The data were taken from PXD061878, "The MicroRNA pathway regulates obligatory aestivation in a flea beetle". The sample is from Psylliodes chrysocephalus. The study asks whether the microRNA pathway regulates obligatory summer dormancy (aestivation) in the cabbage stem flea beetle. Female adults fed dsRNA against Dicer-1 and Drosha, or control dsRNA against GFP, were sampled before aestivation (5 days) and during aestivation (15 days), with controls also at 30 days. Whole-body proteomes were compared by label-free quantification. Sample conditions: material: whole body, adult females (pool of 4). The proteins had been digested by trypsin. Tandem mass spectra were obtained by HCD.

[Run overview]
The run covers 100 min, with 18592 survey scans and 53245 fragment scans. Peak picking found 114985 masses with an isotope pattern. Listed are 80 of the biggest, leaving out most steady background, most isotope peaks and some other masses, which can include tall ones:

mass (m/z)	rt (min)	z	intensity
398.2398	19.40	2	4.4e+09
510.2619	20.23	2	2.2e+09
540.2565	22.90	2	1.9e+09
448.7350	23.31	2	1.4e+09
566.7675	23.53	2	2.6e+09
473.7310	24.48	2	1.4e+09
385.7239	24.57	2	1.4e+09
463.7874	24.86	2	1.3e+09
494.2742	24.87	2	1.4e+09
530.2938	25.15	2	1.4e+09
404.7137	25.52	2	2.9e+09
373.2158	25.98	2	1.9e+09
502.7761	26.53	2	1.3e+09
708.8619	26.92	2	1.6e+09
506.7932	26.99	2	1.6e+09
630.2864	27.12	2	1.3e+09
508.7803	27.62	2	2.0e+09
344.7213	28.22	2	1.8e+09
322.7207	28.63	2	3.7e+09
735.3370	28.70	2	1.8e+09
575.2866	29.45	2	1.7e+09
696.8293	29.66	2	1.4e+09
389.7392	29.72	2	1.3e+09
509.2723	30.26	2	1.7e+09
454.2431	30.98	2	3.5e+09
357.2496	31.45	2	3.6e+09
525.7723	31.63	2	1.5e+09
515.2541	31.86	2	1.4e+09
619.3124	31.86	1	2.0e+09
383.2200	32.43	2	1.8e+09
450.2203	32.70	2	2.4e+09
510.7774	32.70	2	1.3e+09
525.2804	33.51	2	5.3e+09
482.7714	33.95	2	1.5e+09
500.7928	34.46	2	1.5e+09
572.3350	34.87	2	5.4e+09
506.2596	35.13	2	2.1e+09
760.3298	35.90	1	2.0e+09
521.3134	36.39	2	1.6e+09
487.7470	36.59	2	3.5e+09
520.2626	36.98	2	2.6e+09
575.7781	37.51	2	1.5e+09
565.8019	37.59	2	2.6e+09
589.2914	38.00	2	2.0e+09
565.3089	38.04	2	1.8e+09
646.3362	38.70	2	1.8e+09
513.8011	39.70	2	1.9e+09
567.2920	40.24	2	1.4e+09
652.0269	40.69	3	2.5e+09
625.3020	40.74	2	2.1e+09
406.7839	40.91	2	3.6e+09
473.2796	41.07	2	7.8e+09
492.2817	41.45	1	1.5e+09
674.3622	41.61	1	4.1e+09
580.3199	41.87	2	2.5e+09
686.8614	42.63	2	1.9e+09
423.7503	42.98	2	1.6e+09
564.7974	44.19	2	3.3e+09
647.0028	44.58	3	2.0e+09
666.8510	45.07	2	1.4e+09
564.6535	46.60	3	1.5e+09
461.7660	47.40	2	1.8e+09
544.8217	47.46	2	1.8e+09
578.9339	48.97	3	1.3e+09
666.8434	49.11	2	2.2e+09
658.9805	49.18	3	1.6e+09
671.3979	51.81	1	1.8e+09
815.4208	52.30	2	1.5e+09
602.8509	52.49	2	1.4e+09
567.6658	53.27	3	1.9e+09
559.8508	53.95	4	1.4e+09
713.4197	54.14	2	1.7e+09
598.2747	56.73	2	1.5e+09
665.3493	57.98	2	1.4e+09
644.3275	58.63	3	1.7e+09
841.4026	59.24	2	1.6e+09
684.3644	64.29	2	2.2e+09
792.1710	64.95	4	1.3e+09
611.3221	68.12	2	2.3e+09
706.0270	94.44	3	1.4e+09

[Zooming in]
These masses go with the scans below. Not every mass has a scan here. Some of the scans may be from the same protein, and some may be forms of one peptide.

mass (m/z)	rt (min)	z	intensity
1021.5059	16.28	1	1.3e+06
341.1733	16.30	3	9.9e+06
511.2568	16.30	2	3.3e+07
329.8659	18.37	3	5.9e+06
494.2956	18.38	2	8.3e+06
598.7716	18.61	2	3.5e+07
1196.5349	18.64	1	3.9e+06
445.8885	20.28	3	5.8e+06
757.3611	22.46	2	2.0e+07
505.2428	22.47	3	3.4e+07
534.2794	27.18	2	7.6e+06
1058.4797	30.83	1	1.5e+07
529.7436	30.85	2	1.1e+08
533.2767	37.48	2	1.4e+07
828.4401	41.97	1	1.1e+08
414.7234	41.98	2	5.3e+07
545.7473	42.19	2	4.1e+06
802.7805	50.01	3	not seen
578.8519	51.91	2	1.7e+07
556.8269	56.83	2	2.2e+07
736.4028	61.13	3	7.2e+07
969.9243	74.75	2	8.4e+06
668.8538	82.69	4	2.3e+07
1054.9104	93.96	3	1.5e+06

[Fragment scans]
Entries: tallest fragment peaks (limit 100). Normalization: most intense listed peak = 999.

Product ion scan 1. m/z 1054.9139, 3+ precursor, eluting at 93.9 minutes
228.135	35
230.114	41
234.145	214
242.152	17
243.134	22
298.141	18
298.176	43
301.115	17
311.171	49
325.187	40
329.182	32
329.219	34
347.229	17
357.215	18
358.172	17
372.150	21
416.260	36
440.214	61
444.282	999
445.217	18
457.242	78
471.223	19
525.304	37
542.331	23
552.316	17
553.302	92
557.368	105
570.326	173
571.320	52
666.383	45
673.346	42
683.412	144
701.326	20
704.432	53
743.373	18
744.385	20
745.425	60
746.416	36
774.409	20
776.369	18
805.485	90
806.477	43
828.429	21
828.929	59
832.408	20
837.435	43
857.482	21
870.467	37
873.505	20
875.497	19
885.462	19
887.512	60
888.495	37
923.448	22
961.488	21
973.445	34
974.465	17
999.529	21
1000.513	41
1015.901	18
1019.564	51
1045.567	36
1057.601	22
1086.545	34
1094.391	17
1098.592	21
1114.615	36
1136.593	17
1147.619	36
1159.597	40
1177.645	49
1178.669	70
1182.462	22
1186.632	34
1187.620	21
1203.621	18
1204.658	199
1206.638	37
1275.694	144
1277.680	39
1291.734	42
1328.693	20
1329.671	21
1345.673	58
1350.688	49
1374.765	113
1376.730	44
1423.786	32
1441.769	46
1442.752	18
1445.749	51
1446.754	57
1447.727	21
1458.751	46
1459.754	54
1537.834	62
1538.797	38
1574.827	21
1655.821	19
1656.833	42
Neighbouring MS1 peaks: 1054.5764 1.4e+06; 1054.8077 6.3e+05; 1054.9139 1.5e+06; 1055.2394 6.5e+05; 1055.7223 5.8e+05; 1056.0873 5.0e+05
Peptide: ISGVNVIGFGTNWLQSIVAGQDVTFIPISK with an M+2 precursor
How sure: firm
Explained peaks:
ion	m/z
y2	234.145
y3	347.229
y4	444.282
y5	557.368
y6	704.432
y7	805.485
y9	1019.564
y10	1147.619
y11	1204.658
y12	1275.694
y13	1374.765
b4	357.215
b6	570.326
b7	683.412
b9	887.512
b11	1045.567
b12	1159.597
b13	1345.673
b14	1458.751
y3-H2O	329.219
y11-H2O	1186.632
y11-NH3	1187.620
b6-H2O	552.316
b6-NH3	553.302
b7-NH3	666.383
b9-NH3	870.467
b14-NH3	1441.769
b16-NH3	1656.833
a6	542.331
VAG internal	228.135
LQ internal	242.152
PIS internal	298.176
GQD internal	301.115
LQS-H2O internal	311.171
LQS internal	329.182
SGVN internal	358.172
AGQD internal	372.150
b14 isotope	1459.754

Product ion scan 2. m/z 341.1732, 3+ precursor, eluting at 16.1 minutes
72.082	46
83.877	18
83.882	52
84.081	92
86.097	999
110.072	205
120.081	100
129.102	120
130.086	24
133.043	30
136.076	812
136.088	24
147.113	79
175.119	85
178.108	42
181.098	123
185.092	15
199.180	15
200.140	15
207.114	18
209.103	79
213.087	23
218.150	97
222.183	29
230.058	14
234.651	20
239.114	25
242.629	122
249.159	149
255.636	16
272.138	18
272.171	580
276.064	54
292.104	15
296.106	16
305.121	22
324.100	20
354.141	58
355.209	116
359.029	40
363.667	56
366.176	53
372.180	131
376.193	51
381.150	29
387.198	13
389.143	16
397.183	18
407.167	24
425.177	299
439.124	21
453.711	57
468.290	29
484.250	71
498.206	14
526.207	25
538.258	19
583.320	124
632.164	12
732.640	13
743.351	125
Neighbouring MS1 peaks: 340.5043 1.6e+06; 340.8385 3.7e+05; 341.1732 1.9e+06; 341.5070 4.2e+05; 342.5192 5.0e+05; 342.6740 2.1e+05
Peptide: HTDAIPDPR
How sure: firm
Explained peaks:
ion	m/z
y1	175.119
y2	272.171
y3	387.198
y4	484.250
y4 2+	242.629
b2	239.114
b3	354.141
b4	425.177
b5	538.258
b4-H2O	407.167
a4	397.183
PD-CO internal	185.092
PD internal	213.087
L/I immonium	86.097
H immonium	110.072

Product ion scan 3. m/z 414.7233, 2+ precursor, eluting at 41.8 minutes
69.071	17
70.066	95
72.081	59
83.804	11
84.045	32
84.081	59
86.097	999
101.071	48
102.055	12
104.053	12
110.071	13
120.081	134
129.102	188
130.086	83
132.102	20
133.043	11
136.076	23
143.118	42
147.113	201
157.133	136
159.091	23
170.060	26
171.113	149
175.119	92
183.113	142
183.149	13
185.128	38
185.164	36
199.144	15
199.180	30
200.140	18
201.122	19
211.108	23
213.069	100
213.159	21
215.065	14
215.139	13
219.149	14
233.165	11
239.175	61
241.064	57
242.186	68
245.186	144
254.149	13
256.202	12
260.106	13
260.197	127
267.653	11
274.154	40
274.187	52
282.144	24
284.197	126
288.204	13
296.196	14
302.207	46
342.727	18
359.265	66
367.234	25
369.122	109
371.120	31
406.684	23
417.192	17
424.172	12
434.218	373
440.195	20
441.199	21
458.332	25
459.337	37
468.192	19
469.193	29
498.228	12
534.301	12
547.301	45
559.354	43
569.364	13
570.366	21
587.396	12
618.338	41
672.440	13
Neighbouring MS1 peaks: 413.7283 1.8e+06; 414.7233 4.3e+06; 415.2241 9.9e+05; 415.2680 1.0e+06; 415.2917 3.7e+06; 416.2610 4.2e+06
Peptide: (pyro)-QVAIC(cam)VR
How sure: firm
Explained peaks:
ion	m/z
y1	175.119
y2	274.187
y3	434.218
y4	547.301
y4 2+	274.154
y5	618.338
b2	211.108
b3	282.144
y3-NH3	417.192
a1	84.045
a2	183.113
a3	254.149
VA-CO internal	143.118
AI-CO internal	157.133
VA internal	171.113
AI internal	185.128
C(cam)V internal	260.106
VAI internal	284.197
V immonium	72.081
L/I immonium	86.097
Q immonium	101.071
C(cam) immonium	133.043

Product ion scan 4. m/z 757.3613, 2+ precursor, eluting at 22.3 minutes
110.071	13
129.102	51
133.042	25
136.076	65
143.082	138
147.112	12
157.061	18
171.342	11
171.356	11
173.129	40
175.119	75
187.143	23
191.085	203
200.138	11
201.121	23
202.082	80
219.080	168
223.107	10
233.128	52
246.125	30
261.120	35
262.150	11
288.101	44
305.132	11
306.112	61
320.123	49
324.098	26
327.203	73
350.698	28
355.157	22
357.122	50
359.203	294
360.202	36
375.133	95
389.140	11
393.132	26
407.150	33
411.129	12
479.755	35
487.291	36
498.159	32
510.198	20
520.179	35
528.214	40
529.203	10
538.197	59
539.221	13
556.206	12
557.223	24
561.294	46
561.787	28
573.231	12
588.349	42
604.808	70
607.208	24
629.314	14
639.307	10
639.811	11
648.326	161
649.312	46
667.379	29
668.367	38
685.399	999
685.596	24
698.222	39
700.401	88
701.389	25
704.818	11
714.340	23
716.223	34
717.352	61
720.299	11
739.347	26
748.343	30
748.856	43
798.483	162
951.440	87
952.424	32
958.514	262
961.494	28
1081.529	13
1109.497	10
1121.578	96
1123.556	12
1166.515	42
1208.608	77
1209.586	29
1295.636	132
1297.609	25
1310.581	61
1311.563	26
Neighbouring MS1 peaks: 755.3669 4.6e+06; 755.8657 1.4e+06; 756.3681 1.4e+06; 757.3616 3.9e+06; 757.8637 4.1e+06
Peptide: SMSSYC(cam)IPTKPSR
How sure: firm
Explained peaks:
ion	m/z
y1	175.119
y2	262.150
y3	359.203
y5	588.349
y6	685.399
y7	798.483
y8	958.514
y9	1121.578
y9 2+	561.294
y10	1208.608
y10 2+	604.808
y11	1295.636
y11 2+	648.326
b2	219.080
b3	306.112
b5	556.206
y6-NH3	668.367
y11-NH3 2+	639.811
b3-H2O	288.101
b4-H2O	375.133
b5-H2O	538.197
b6-H2O	698.222
a2	191.085
a5	528.214
PTK internal	327.203
C(cam) immonium	133.042
Y immonium	136.076

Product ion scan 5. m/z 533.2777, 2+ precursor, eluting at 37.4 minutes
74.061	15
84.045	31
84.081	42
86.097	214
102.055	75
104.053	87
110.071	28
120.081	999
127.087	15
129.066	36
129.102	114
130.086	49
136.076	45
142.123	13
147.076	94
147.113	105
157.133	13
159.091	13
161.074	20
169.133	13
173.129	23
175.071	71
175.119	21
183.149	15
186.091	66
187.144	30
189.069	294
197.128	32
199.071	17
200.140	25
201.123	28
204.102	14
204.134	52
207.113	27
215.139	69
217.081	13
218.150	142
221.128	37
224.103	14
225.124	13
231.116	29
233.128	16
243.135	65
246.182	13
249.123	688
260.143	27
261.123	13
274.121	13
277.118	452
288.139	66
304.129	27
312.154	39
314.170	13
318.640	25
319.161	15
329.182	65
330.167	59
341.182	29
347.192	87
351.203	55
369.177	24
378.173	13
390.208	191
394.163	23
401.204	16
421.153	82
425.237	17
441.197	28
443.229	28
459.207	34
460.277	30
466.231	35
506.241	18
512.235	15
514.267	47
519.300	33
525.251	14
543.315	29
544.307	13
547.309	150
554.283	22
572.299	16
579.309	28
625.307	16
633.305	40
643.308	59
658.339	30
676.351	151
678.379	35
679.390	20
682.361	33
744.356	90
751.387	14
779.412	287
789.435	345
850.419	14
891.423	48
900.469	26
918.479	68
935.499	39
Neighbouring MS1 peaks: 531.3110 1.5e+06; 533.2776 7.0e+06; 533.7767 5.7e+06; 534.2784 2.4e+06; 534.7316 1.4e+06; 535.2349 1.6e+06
Peptide: FELESIEAK
How sure: firm
Explained peaks:
ion	m/z
y1	147.113
y2	218.150
y3	347.192
y4	460.277
y5	547.309
y6	676.351
y7	789.435
y8	918.479
b2	277.118
y1-H2O	129.102
y1-NH3	130.086
y2-H2O	200.140
y2-NH3	201.123
y3-H2O	329.182
y3-NH3	330.167
y6-H2O	658.339
y8-H2O	900.469
a2	249.123
ES-H2O internal	199.071
EL-CO internal	215.139
ES internal	217.081
EL-H2O internal	225.124
EL internal	243.135
IEA internal	314.170
SIEA internal	401.204
ELES internal	459.207
E-H2O immonium	84.045
K-NH3 immonium	84.081
L/I immonium	86.097
E immonium	102.055
F immonium	120.081
Probably co-isolated: SSFTEYFGK, 2+, precursor 533.25. Ions: b2 175.071, y2 204.134, y3 351.203, y4 514.267, y5 643.308, y6 744.356, y7 891.423

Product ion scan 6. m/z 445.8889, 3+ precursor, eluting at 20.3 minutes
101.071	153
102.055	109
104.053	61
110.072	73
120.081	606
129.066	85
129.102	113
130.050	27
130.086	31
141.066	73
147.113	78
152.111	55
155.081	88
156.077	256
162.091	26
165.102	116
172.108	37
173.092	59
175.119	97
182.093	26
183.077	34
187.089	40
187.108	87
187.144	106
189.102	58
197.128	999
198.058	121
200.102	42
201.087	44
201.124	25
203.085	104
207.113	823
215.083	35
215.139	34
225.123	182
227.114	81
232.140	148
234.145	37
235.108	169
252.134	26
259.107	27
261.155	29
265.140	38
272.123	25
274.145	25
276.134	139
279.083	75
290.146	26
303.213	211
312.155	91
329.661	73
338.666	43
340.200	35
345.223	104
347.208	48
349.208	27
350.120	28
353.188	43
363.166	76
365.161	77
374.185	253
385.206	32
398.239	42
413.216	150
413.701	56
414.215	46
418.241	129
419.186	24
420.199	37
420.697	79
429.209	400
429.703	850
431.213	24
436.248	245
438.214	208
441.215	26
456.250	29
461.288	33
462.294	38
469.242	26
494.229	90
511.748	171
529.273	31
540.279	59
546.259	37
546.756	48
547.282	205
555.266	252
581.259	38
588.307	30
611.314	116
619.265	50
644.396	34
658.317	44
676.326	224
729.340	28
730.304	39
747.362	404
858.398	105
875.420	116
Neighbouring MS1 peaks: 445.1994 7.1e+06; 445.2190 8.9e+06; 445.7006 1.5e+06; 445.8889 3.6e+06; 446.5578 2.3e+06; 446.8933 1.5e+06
Peptide: IESTEVEKEDR with an M+1 precursor
How sure: good
Explained peaks:
ion	m/z
y1	175.119
y2	290.146
y3	419.186
y4	547.282
y4 2+	274.145
y5	676.326
y5 2+	338.666
y9 2+	546.756
b4	431.213
y4-H2O	529.273
y4-H2O 2+	265.140
y5-H2O	658.317
y5-H2O 2+	329.661
b2-H2O	225.123
b3-H2O	312.155
a2	215.139
E immonium	102.055

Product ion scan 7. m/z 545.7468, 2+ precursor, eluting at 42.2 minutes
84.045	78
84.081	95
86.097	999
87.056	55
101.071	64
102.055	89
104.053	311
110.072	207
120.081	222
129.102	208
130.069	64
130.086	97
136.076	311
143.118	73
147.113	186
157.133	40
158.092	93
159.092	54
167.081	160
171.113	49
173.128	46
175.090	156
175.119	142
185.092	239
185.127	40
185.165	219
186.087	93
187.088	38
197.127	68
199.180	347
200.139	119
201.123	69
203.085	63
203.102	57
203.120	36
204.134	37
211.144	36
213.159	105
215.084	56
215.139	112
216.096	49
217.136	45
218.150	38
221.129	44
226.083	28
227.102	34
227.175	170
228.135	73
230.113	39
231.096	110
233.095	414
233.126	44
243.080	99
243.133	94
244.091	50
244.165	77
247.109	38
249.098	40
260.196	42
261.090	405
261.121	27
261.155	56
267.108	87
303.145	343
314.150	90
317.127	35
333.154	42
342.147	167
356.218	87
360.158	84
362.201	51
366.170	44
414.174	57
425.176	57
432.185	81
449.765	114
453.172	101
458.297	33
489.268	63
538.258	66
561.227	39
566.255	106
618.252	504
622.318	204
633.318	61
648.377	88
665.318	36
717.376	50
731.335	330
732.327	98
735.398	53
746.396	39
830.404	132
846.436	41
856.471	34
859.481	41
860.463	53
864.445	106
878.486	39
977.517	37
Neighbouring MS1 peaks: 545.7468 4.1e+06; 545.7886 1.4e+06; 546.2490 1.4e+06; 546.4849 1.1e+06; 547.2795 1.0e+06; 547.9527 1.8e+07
Peptide: EMVLGEEHF
How sure: firm
Explained peaks:
ion	m/z
y2	303.145
y3	432.185
y4	561.227
y5	618.252
y6	731.335
y6 2+	366.170
y7	830.404
b2	261.090
b3	360.158
y3-H2O	414.174
b2-H2O	243.080
b3-H2O	342.147
a1	102.055
a2	233.095
LG-CO internal	143.118
LG internal	171.113
VL-CO internal	185.165
VL internal	213.159
EH-H2O internal	249.098
EH internal	267.108
GEEH internal	453.172
E-H2O immonium	84.045
L/I immonium	86.097
M immonium	104.053
H immonium	110.072
F immonium	120.081

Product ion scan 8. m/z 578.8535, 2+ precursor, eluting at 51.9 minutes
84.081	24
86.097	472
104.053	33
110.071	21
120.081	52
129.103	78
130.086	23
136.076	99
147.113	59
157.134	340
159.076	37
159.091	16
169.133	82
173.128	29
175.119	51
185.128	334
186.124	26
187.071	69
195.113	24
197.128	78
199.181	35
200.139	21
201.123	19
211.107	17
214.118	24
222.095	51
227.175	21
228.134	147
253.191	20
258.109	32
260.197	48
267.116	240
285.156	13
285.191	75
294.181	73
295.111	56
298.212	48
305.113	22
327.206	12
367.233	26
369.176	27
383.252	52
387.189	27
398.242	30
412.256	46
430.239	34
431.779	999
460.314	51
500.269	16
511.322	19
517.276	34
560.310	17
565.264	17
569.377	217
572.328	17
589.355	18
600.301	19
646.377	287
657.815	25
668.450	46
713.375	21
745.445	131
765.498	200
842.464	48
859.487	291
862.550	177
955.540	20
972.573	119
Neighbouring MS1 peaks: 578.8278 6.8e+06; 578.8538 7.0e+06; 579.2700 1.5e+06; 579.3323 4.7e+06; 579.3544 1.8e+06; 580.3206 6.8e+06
Peptide: ALINVGESLIK
How sure: firm
Explained peaks:
ion	m/z
y1	147.113
y2	260.197
y4	460.314
y5	589.355
y6	646.377
y7	745.445
y8	859.487
y9	972.573
b2	185.128
b3	298.212
b4	412.256
b5	511.322
y1-H2O	129.103
y1-NH3	130.086
y5-NH3	572.328
y8-NH3	842.464
y9-NH3	955.540
a2	157.134
GESL internal	387.189
K-NH3 immonium	84.081
L/I immonium	86.097

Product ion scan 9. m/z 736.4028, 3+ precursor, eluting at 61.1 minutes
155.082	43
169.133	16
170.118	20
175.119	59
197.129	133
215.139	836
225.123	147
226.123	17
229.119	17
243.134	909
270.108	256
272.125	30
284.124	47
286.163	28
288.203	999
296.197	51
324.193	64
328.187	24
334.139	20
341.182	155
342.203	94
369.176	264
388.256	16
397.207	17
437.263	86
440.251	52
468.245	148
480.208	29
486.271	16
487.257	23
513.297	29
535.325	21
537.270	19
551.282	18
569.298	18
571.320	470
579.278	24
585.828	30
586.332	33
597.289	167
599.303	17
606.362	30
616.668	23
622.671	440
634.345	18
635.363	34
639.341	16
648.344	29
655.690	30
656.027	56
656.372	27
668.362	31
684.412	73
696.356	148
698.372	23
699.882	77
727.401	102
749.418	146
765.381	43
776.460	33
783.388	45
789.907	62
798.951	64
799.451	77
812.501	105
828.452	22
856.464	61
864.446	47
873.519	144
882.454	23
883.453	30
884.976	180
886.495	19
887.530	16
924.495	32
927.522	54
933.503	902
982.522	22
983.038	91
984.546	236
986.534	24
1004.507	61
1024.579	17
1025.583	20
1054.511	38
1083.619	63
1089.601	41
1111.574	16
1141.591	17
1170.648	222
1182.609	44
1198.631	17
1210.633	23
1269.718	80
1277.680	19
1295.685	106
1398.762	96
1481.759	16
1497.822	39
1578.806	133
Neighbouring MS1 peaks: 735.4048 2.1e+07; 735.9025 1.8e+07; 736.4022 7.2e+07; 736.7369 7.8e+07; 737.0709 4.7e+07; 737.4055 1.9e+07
Peptide: EIVPGDVVEVSVGDKIPADIR
How sure: firm
Explained peaks:
ion	m/z
y1	175.119
y2	288.203
y5	571.320
y5 2+	286.163
y7	812.501
y8	927.522
y9	984.546
y10	1083.619
y11	1170.648
y11 2+	585.828
y12	1269.718
y12 2+	635.363
y13	1398.762
y13 2+	699.882
y14	1497.822
y14 2+	749.418
y15 2+	798.951
y16 2+	856.464
y17 2+	884.976
y18 2+	933.503
y18 3+	622.671
y19 2+	983.038
y19 3+	655.690
b2	243.134
b3	342.203
y18-H2O 2+	924.495
b2-H2O	225.123
b3-H2O	324.193
a2	215.139
PG internal	155.082
VP-CO internal	169.133
VP internal	197.129
VE internal	229.119
PGD internal	270.108
GDV internal	272.125
PAD internal	284.124
VVE internal	328.187
VPGD internal	369.176
IPAD internal	397.207
PGDVV internal	468.245
PGDVVE internal	597.289
y11 2+ isotope	586.332
y19 3+ isotope	656.027
y15 2+ isotope	799.451

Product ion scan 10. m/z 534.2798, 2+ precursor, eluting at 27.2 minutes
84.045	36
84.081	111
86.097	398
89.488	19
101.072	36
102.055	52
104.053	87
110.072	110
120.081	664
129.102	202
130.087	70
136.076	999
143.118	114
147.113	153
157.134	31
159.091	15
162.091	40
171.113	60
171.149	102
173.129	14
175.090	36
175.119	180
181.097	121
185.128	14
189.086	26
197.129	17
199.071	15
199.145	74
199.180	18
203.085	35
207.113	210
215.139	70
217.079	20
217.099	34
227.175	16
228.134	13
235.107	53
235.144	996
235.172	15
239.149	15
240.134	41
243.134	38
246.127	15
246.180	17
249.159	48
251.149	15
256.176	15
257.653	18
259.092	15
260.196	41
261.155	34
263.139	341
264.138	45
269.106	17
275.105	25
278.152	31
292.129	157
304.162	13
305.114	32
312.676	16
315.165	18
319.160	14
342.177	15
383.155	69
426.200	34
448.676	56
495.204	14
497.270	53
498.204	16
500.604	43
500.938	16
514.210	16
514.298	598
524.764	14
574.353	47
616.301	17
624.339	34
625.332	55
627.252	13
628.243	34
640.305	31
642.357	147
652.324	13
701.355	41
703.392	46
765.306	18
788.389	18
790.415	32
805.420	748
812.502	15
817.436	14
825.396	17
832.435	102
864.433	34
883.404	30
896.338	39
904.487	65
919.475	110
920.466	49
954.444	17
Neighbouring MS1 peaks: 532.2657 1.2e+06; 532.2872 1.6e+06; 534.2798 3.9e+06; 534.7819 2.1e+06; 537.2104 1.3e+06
Peptide: YVYQPLER
How sure: firm
Explained peaks:
ion	m/z
y1	175.119
y2	304.162
y4	514.298
y4 2+	257.653
y5	642.357
y6	805.420
y7	904.487
b2	263.139
b3	426.200
y4-NH3	497.270
y5-NH3	625.332
y5-H2O 2+	312.676
y6-NH3	788.389
a2	235.144
LE-CO internal	215.139
LE internal	243.134
YQ internal	292.129
E-H2O immonium	84.045
L/I immonium	86.097
Q immonium	101.072
E immonium	102.055
Y immonium	136.076

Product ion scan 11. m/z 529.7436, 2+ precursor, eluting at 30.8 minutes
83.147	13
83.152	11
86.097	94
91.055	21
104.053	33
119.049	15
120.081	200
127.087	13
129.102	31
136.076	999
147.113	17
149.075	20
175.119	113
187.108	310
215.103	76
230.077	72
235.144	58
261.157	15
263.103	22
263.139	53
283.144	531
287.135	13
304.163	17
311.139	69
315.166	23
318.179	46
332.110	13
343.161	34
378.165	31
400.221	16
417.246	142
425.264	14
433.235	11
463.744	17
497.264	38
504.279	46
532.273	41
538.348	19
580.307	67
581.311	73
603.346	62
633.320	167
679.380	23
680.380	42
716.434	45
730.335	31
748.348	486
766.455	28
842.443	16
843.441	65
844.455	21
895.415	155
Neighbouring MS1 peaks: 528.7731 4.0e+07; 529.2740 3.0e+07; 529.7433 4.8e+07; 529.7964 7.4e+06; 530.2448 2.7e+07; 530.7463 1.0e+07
Peptide: YFDTDLER
How sure: firm
Explained peaks:
ion	m/z
y1	175.119
y2	304.163
y3	417.246
y4	532.273
y5	633.320
y6	748.348
y7	895.415
b2	311.139
y2-NH3	287.135
y3-NH3	400.221
y6-H2O	730.335
a2	283.144
FD internal	263.103
DTD internal	332.110
L/I immonium	86.097
F immonium	120.081
Y immonium	136.076
Probably co-isolated: DVYVYVGNK, 2+, precursor 528.77. Ions: y1 147.113, b2 215.103, y2 261.157, y3 318.179, b3 378.165, y5 580.307, y6 679.380, y7 842.443

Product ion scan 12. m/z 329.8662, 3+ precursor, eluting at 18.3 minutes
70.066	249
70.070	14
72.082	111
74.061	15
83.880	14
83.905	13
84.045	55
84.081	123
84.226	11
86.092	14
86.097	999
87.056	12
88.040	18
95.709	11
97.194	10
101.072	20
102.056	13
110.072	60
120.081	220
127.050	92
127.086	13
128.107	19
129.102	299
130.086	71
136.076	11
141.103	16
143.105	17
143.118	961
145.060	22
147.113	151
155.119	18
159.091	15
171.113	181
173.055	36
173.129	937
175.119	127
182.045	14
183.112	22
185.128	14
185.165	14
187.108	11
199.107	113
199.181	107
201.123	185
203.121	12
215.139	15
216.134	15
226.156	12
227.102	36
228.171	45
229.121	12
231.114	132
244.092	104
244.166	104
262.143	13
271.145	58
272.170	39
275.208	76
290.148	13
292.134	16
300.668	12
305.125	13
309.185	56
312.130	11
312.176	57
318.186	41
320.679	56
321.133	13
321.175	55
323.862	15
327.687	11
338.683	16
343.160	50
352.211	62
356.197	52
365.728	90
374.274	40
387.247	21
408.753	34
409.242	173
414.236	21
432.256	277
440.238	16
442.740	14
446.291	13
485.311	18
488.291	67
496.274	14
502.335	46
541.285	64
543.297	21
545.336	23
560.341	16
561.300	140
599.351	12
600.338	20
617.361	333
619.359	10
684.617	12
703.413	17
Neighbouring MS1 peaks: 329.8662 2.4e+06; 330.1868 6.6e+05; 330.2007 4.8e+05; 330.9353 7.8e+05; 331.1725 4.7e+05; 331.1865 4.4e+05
Peptide: GLSIDQVKK
How sure: firm
Explained peaks:
ion	m/z
y1	147.113
y1 2+	74.061
y2	275.208
y3	374.274
y4	502.335
y5	617.361
y5 2+	309.185
y6 2+	365.728
y7 2+	409.242
b2	171.113
y1-H2O	129.102
y1-NH3	130.086
y4-NH3	485.311
y5-H2O	599.351
y5-NH3	600.338
y5-NH3 2+	300.668
a2	143.118
precursor-H2O 3+	323.862
LS-CO internal	173.129
LS-H2O internal	183.112
LS internal	201.123
VK internal	228.171
DQ internal	244.092
DQV internal	343.160
V immonium	72.082
Q-NH3 immonium	84.045
K-NH3 immonium	84.081
L/I immonium	86.097
D immonium	88.040
Q immonium	101.072

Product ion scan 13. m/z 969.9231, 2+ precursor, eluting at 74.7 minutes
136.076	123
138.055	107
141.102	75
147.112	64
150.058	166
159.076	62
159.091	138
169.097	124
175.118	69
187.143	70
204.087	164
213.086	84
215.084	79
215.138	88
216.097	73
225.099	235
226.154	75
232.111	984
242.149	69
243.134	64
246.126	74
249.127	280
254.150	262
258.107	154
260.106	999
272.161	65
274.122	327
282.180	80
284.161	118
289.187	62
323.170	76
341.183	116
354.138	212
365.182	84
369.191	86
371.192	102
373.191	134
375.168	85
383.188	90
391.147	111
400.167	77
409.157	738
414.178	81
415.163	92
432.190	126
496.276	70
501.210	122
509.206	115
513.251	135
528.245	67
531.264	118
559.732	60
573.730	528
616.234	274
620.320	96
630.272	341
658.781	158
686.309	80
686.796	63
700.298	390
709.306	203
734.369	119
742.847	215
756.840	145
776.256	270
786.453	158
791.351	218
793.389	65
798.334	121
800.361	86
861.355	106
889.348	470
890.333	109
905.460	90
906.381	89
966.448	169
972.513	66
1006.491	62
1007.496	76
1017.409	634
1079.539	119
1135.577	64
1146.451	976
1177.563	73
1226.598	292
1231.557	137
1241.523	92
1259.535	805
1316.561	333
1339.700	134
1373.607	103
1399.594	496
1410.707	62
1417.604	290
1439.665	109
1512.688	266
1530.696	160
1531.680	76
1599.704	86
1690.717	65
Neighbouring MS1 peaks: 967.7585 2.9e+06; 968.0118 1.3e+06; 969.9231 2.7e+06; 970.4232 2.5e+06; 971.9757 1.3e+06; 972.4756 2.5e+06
Peptide: SHEFDC(cam)LQELGTIC(cam)VM
How sure: firm
Explained peaks:
ion	m/z
y1	150.058
y2	249.127
y3	409.157
y7	793.389
b2	225.099
b3	354.138
b4	501.210
b5	616.234
b7	889.348
b8	1017.409
b8 2+	509.206
b9	1146.451
b9 2+	573.730
b10	1259.535
b10 2+	630.272
b11	1316.561
b11 2+	658.781
b12	1417.604
b12 2+	709.306
b13	1530.696
b14	1690.717
y3-H2O	391.147
b10-H2O	1241.523
b12-H2O	1399.594
b12-H2O 2+	700.298
b13-H2O	1512.688
b13-H2O 2+	756.840
a7	861.355
GT internal	159.076
TI-CO internal	187.143
TI internal	215.138
C(cam)V-CO internal	232.111
LQ internal	242.149
EL internal	243.134
C(cam)L-CO internal	246.126
LGT-H2O internal	254.150
QE internal	258.107
C(cam)V internal	260.106
LGT internal	272.161
C(cam)L internal	274.122
LQE internal	371.192
IC(cam)V internal	373.191
TIC(cam) internal	375.168
HEF internal	414.178
GTIC(cam) internal	432.190

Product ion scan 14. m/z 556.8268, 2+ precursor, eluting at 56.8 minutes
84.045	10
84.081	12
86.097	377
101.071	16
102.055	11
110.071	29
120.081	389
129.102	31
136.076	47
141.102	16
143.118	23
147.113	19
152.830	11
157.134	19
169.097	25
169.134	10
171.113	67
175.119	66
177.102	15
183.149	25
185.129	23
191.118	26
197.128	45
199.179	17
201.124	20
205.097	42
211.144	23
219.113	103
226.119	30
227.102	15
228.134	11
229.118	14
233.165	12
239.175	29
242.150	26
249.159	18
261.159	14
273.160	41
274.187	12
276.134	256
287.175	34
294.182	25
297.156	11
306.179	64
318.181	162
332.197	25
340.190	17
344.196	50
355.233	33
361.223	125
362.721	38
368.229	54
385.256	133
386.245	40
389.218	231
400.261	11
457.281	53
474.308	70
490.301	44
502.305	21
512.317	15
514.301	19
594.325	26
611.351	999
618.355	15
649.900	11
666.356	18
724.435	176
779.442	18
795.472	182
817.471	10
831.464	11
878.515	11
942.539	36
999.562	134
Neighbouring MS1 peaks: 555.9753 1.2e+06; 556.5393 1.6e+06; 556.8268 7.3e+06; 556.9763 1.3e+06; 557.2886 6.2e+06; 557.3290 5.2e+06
Peptide: IGFALPEPIR
How sure: firm
Explained peaks:
ion	m/z
y1	175.119
y3	385.256
y4	514.301
y5	611.351
y5 2+	306.179
y6	724.435
y6 2+	362.721
y7	795.472
y8	942.539
y9	999.562
b2	171.113
b3	318.181
b4	389.218
b5	502.305
y3-NH3	368.229
y5-NH3	594.325
a2	143.118
a4	361.223
a5	474.308
AL-CO internal	157.134
GF-CO internal	177.102
LP-CO internal	183.149
AL internal	185.129
FA-CO internal	191.118
GF internal	205.097
LP internal	211.144
FA internal	219.113
PE internal	227.102
GFA internal	276.134
FAL internal	332.197
E-H2O immonium	84.045
L/I immonium	86.097
E immonium	102.055
F immonium	120.081
Probably co-isolated: QLLNALHVITLYNR, 3+, precursor 556.66. Ions: b2 242.150, b3 355.233, y5 666.356, y6 779.442, y7 878.515

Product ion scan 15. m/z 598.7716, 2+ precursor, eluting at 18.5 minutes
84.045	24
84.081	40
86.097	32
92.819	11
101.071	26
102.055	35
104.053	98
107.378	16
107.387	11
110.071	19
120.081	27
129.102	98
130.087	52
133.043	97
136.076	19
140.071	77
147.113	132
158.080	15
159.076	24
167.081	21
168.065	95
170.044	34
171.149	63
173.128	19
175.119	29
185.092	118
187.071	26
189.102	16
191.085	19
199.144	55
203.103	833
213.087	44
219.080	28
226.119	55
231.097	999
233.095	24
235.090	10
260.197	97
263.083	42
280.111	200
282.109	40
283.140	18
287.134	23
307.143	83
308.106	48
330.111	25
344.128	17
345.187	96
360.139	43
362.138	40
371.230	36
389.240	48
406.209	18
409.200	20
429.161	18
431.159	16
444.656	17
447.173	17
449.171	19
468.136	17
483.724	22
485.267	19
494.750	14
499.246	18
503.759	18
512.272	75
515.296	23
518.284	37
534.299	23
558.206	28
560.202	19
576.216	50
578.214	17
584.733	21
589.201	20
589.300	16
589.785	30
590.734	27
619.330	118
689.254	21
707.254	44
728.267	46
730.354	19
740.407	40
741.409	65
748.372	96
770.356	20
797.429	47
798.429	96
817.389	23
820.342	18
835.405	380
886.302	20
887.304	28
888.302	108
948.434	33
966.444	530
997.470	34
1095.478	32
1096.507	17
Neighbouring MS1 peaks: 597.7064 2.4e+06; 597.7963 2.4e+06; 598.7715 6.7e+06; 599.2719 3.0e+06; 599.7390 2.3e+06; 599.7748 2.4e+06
Peptide: TEMSETEEIK
How sure: firm
Explained peaks:
ion	m/z
y1	147.113
y2	260.197
y3	389.240
y4	518.284
y5	619.330
y6	748.372
y7	835.405
y8	966.444
y8 2+	483.724
y9	1095.478
b2	231.097
b3	362.138
b4	449.171
b5	578.214
y1-H2O	129.102
y1-NH3	130.087
y3-H2O	371.230
y7-H2O	817.389
y7-H2O 2+	409.200
y8-H2O	948.434
b2-H2O	213.087
b3-H2O	344.128
b4-H2O	431.159
b5-H2O	560.202
a2	203.103
MS-CO internal	191.085
MS internal	219.080
ETE internal	360.139
SETE internal	447.173
E-H2O immonium	84.045
K-NH3 immonium	84.081
L/I immonium	86.097
E immonium	102.055
M immonium	104.053

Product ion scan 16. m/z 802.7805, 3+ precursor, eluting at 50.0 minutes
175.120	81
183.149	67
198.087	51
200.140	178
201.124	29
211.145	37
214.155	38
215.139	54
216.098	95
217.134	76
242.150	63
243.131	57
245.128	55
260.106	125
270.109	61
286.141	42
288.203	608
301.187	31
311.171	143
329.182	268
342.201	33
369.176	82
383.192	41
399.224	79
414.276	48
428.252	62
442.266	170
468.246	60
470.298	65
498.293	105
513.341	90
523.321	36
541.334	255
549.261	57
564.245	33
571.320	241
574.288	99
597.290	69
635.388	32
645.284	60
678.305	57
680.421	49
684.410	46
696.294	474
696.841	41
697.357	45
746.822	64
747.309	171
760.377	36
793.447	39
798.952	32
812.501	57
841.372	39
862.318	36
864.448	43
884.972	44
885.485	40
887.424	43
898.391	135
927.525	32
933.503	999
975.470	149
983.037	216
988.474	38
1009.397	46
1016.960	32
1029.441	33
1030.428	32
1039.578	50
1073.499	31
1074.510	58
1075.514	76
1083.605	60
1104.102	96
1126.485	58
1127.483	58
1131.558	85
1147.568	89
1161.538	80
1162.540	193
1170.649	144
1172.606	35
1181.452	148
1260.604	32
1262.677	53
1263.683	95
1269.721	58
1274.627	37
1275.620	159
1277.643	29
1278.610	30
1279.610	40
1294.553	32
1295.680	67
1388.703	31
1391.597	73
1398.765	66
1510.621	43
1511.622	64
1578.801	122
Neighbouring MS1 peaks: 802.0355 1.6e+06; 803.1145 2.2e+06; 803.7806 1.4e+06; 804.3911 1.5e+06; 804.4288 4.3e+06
Against scan 9, this peptide measures about 199.13 Da heavier. Shared peaks include scan 9's y8, y11, y12, y13, y15 2+, y17 2+, y18 2+ and y19 2+. Moved by the same mass: scan 9's b2 to 442.266 (b4 here), b3 to 541.334 (b5 here).
Peptide: AKEIVPGDVVEVSVGDKIPADIR
How sure: firm
Explained peaks:
ion	m/z
y1	175.120
y2	288.203
y5	571.320
y6	684.410
y7	812.501
y8	927.525
y11	1170.649
y12	1269.721
y13	1398.765
y15 2+	798.952
y17 2+	884.972
y18 2+	933.503
y19 2+	983.037
y20 2+	1039.578
y21 2+	1104.102
b2	200.140
b3	329.182
b4	442.266
b5	541.334
b3-H2O	311.171
b5-H2O	523.321
a3	301.187
a5	513.341
IP-CO internal	183.149
IP internal	211.145
PGD internal	270.109
EIV internal	342.201
VPGD internal	369.176
PGDVV internal	468.246
KEIV internal	470.298
PGDVVE internal	597.290

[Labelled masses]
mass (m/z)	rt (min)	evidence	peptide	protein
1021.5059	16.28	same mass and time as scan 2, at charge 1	HTDAIPDPR	Calcium-transporting ATPase (A0A9P0DBF1)
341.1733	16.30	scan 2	HTDAIPDPR	Calcium-transporting ATPase (A0A9P0DBF1)
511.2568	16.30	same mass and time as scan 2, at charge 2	HTDAIPDPR	Calcium-transporting ATPase (A0A9P0DBF1)
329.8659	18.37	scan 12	GLSIDQVKK	Calcium-transporting ATPase (A0A9P0DBF1)
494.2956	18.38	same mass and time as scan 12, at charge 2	GLSIDQVKK	Calcium-transporting ATPase (A0A9P0DBF1)
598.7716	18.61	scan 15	TEMSETEEIK	Calcium-transporting ATPase (A0A9P0DBF1)
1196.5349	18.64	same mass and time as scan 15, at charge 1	TEMSETEEIK	Calcium-transporting ATPase (A0A9P0DBF1)
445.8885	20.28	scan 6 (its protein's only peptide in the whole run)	IESTEVEKEDR with an M+1 precursor	Ribosome maturation protein SBDS (A0A9P0CCB6) (rests on one peptide)
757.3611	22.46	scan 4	SMSSYC(cam)IPTKPSR	Calcium-transporting ATPase (A0A9P0DBF1)
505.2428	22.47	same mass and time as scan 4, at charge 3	SMSSYC(cam)IPTKPSR	Calcium-transporting ATPase (A0A9P0DBF1)
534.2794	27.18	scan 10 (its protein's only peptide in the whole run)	YVYQPLER	Coatomer subunit delta (A0A9P0CGY0) (rests on one peptide)
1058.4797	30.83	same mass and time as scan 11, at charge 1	YFDTDLER	Calcium-transporting ATPase (A0A9P0DBF1)
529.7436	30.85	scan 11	YFDTDLER	Calcium-transporting ATPase (A0A9P0DBF1)
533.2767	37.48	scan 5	FELESIEAK	Lysosome-associated membrane glycoprotein 5 (A0A9P0CIU5)
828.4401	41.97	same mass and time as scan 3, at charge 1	(pyro)-QVAIC(cam)VR	Calcium-transporting ATPase (A0A9P0DBF1)
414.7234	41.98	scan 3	(pyro)-QVAIC(cam)VR	Calcium-transporting ATPase (A0A9P0DBF1)
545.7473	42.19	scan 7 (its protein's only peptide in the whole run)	EMVLGEEHF	Ribosome maturation protein SBDS (A0A9P0CCB6) (rests on one peptide)
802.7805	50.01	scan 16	AKEIVPGDVVEVSVGDKIPADIR	Calcium-transporting ATPase (A0A9P0DBF1)
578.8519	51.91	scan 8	ALINVGESLIK	Uncharacterized protein (A0A9P0DDX2)
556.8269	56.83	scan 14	IGFALPEPIR	Uncharacterized protein (A0A9P0DDX2)
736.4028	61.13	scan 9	EIVPGDVVEVSVGDKIPADIR	Calcium-transporting ATPase (A0A9P0DBF1)
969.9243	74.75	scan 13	SHEFDC(cam)LQELGTIC(cam)VM	Calcium-transporting ATPase (A0A9P0DBF1)
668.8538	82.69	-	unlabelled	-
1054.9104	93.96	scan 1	ISGVNVIGFGTNWLQSIVAGQDVTFIPISK with an M+2 precursor	Uncharacterized protein (A0A9P0DDX2)

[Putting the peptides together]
- Scans 1, 8 and 14: 3 peptides of Uncharacterized protein (PSYICH_LOCUS15502, A0A9P0DDX2). These scans cover residues 99-128 and 153-173 of its 245 residues.
- Scans 2, 3, 4, 9, 11, 12, 13, 15 and 16: 9 peptides of Calcium-transporting ATPase (PSYICH_LOCUS15424, A0A9P0DBF1). These scans cover residues 15-31, 142-164, 190-198, 237-246, 404-419, 465-471 and 492-504 of its 1001 residues.
- Scans 6 and 7: 2 peptides of Ribosome maturation protein SBDS (PSYICH_LOCUS1454, A0A9P0CCB6). These scans cover residues 194-204 and 244-252 of its 252 residues.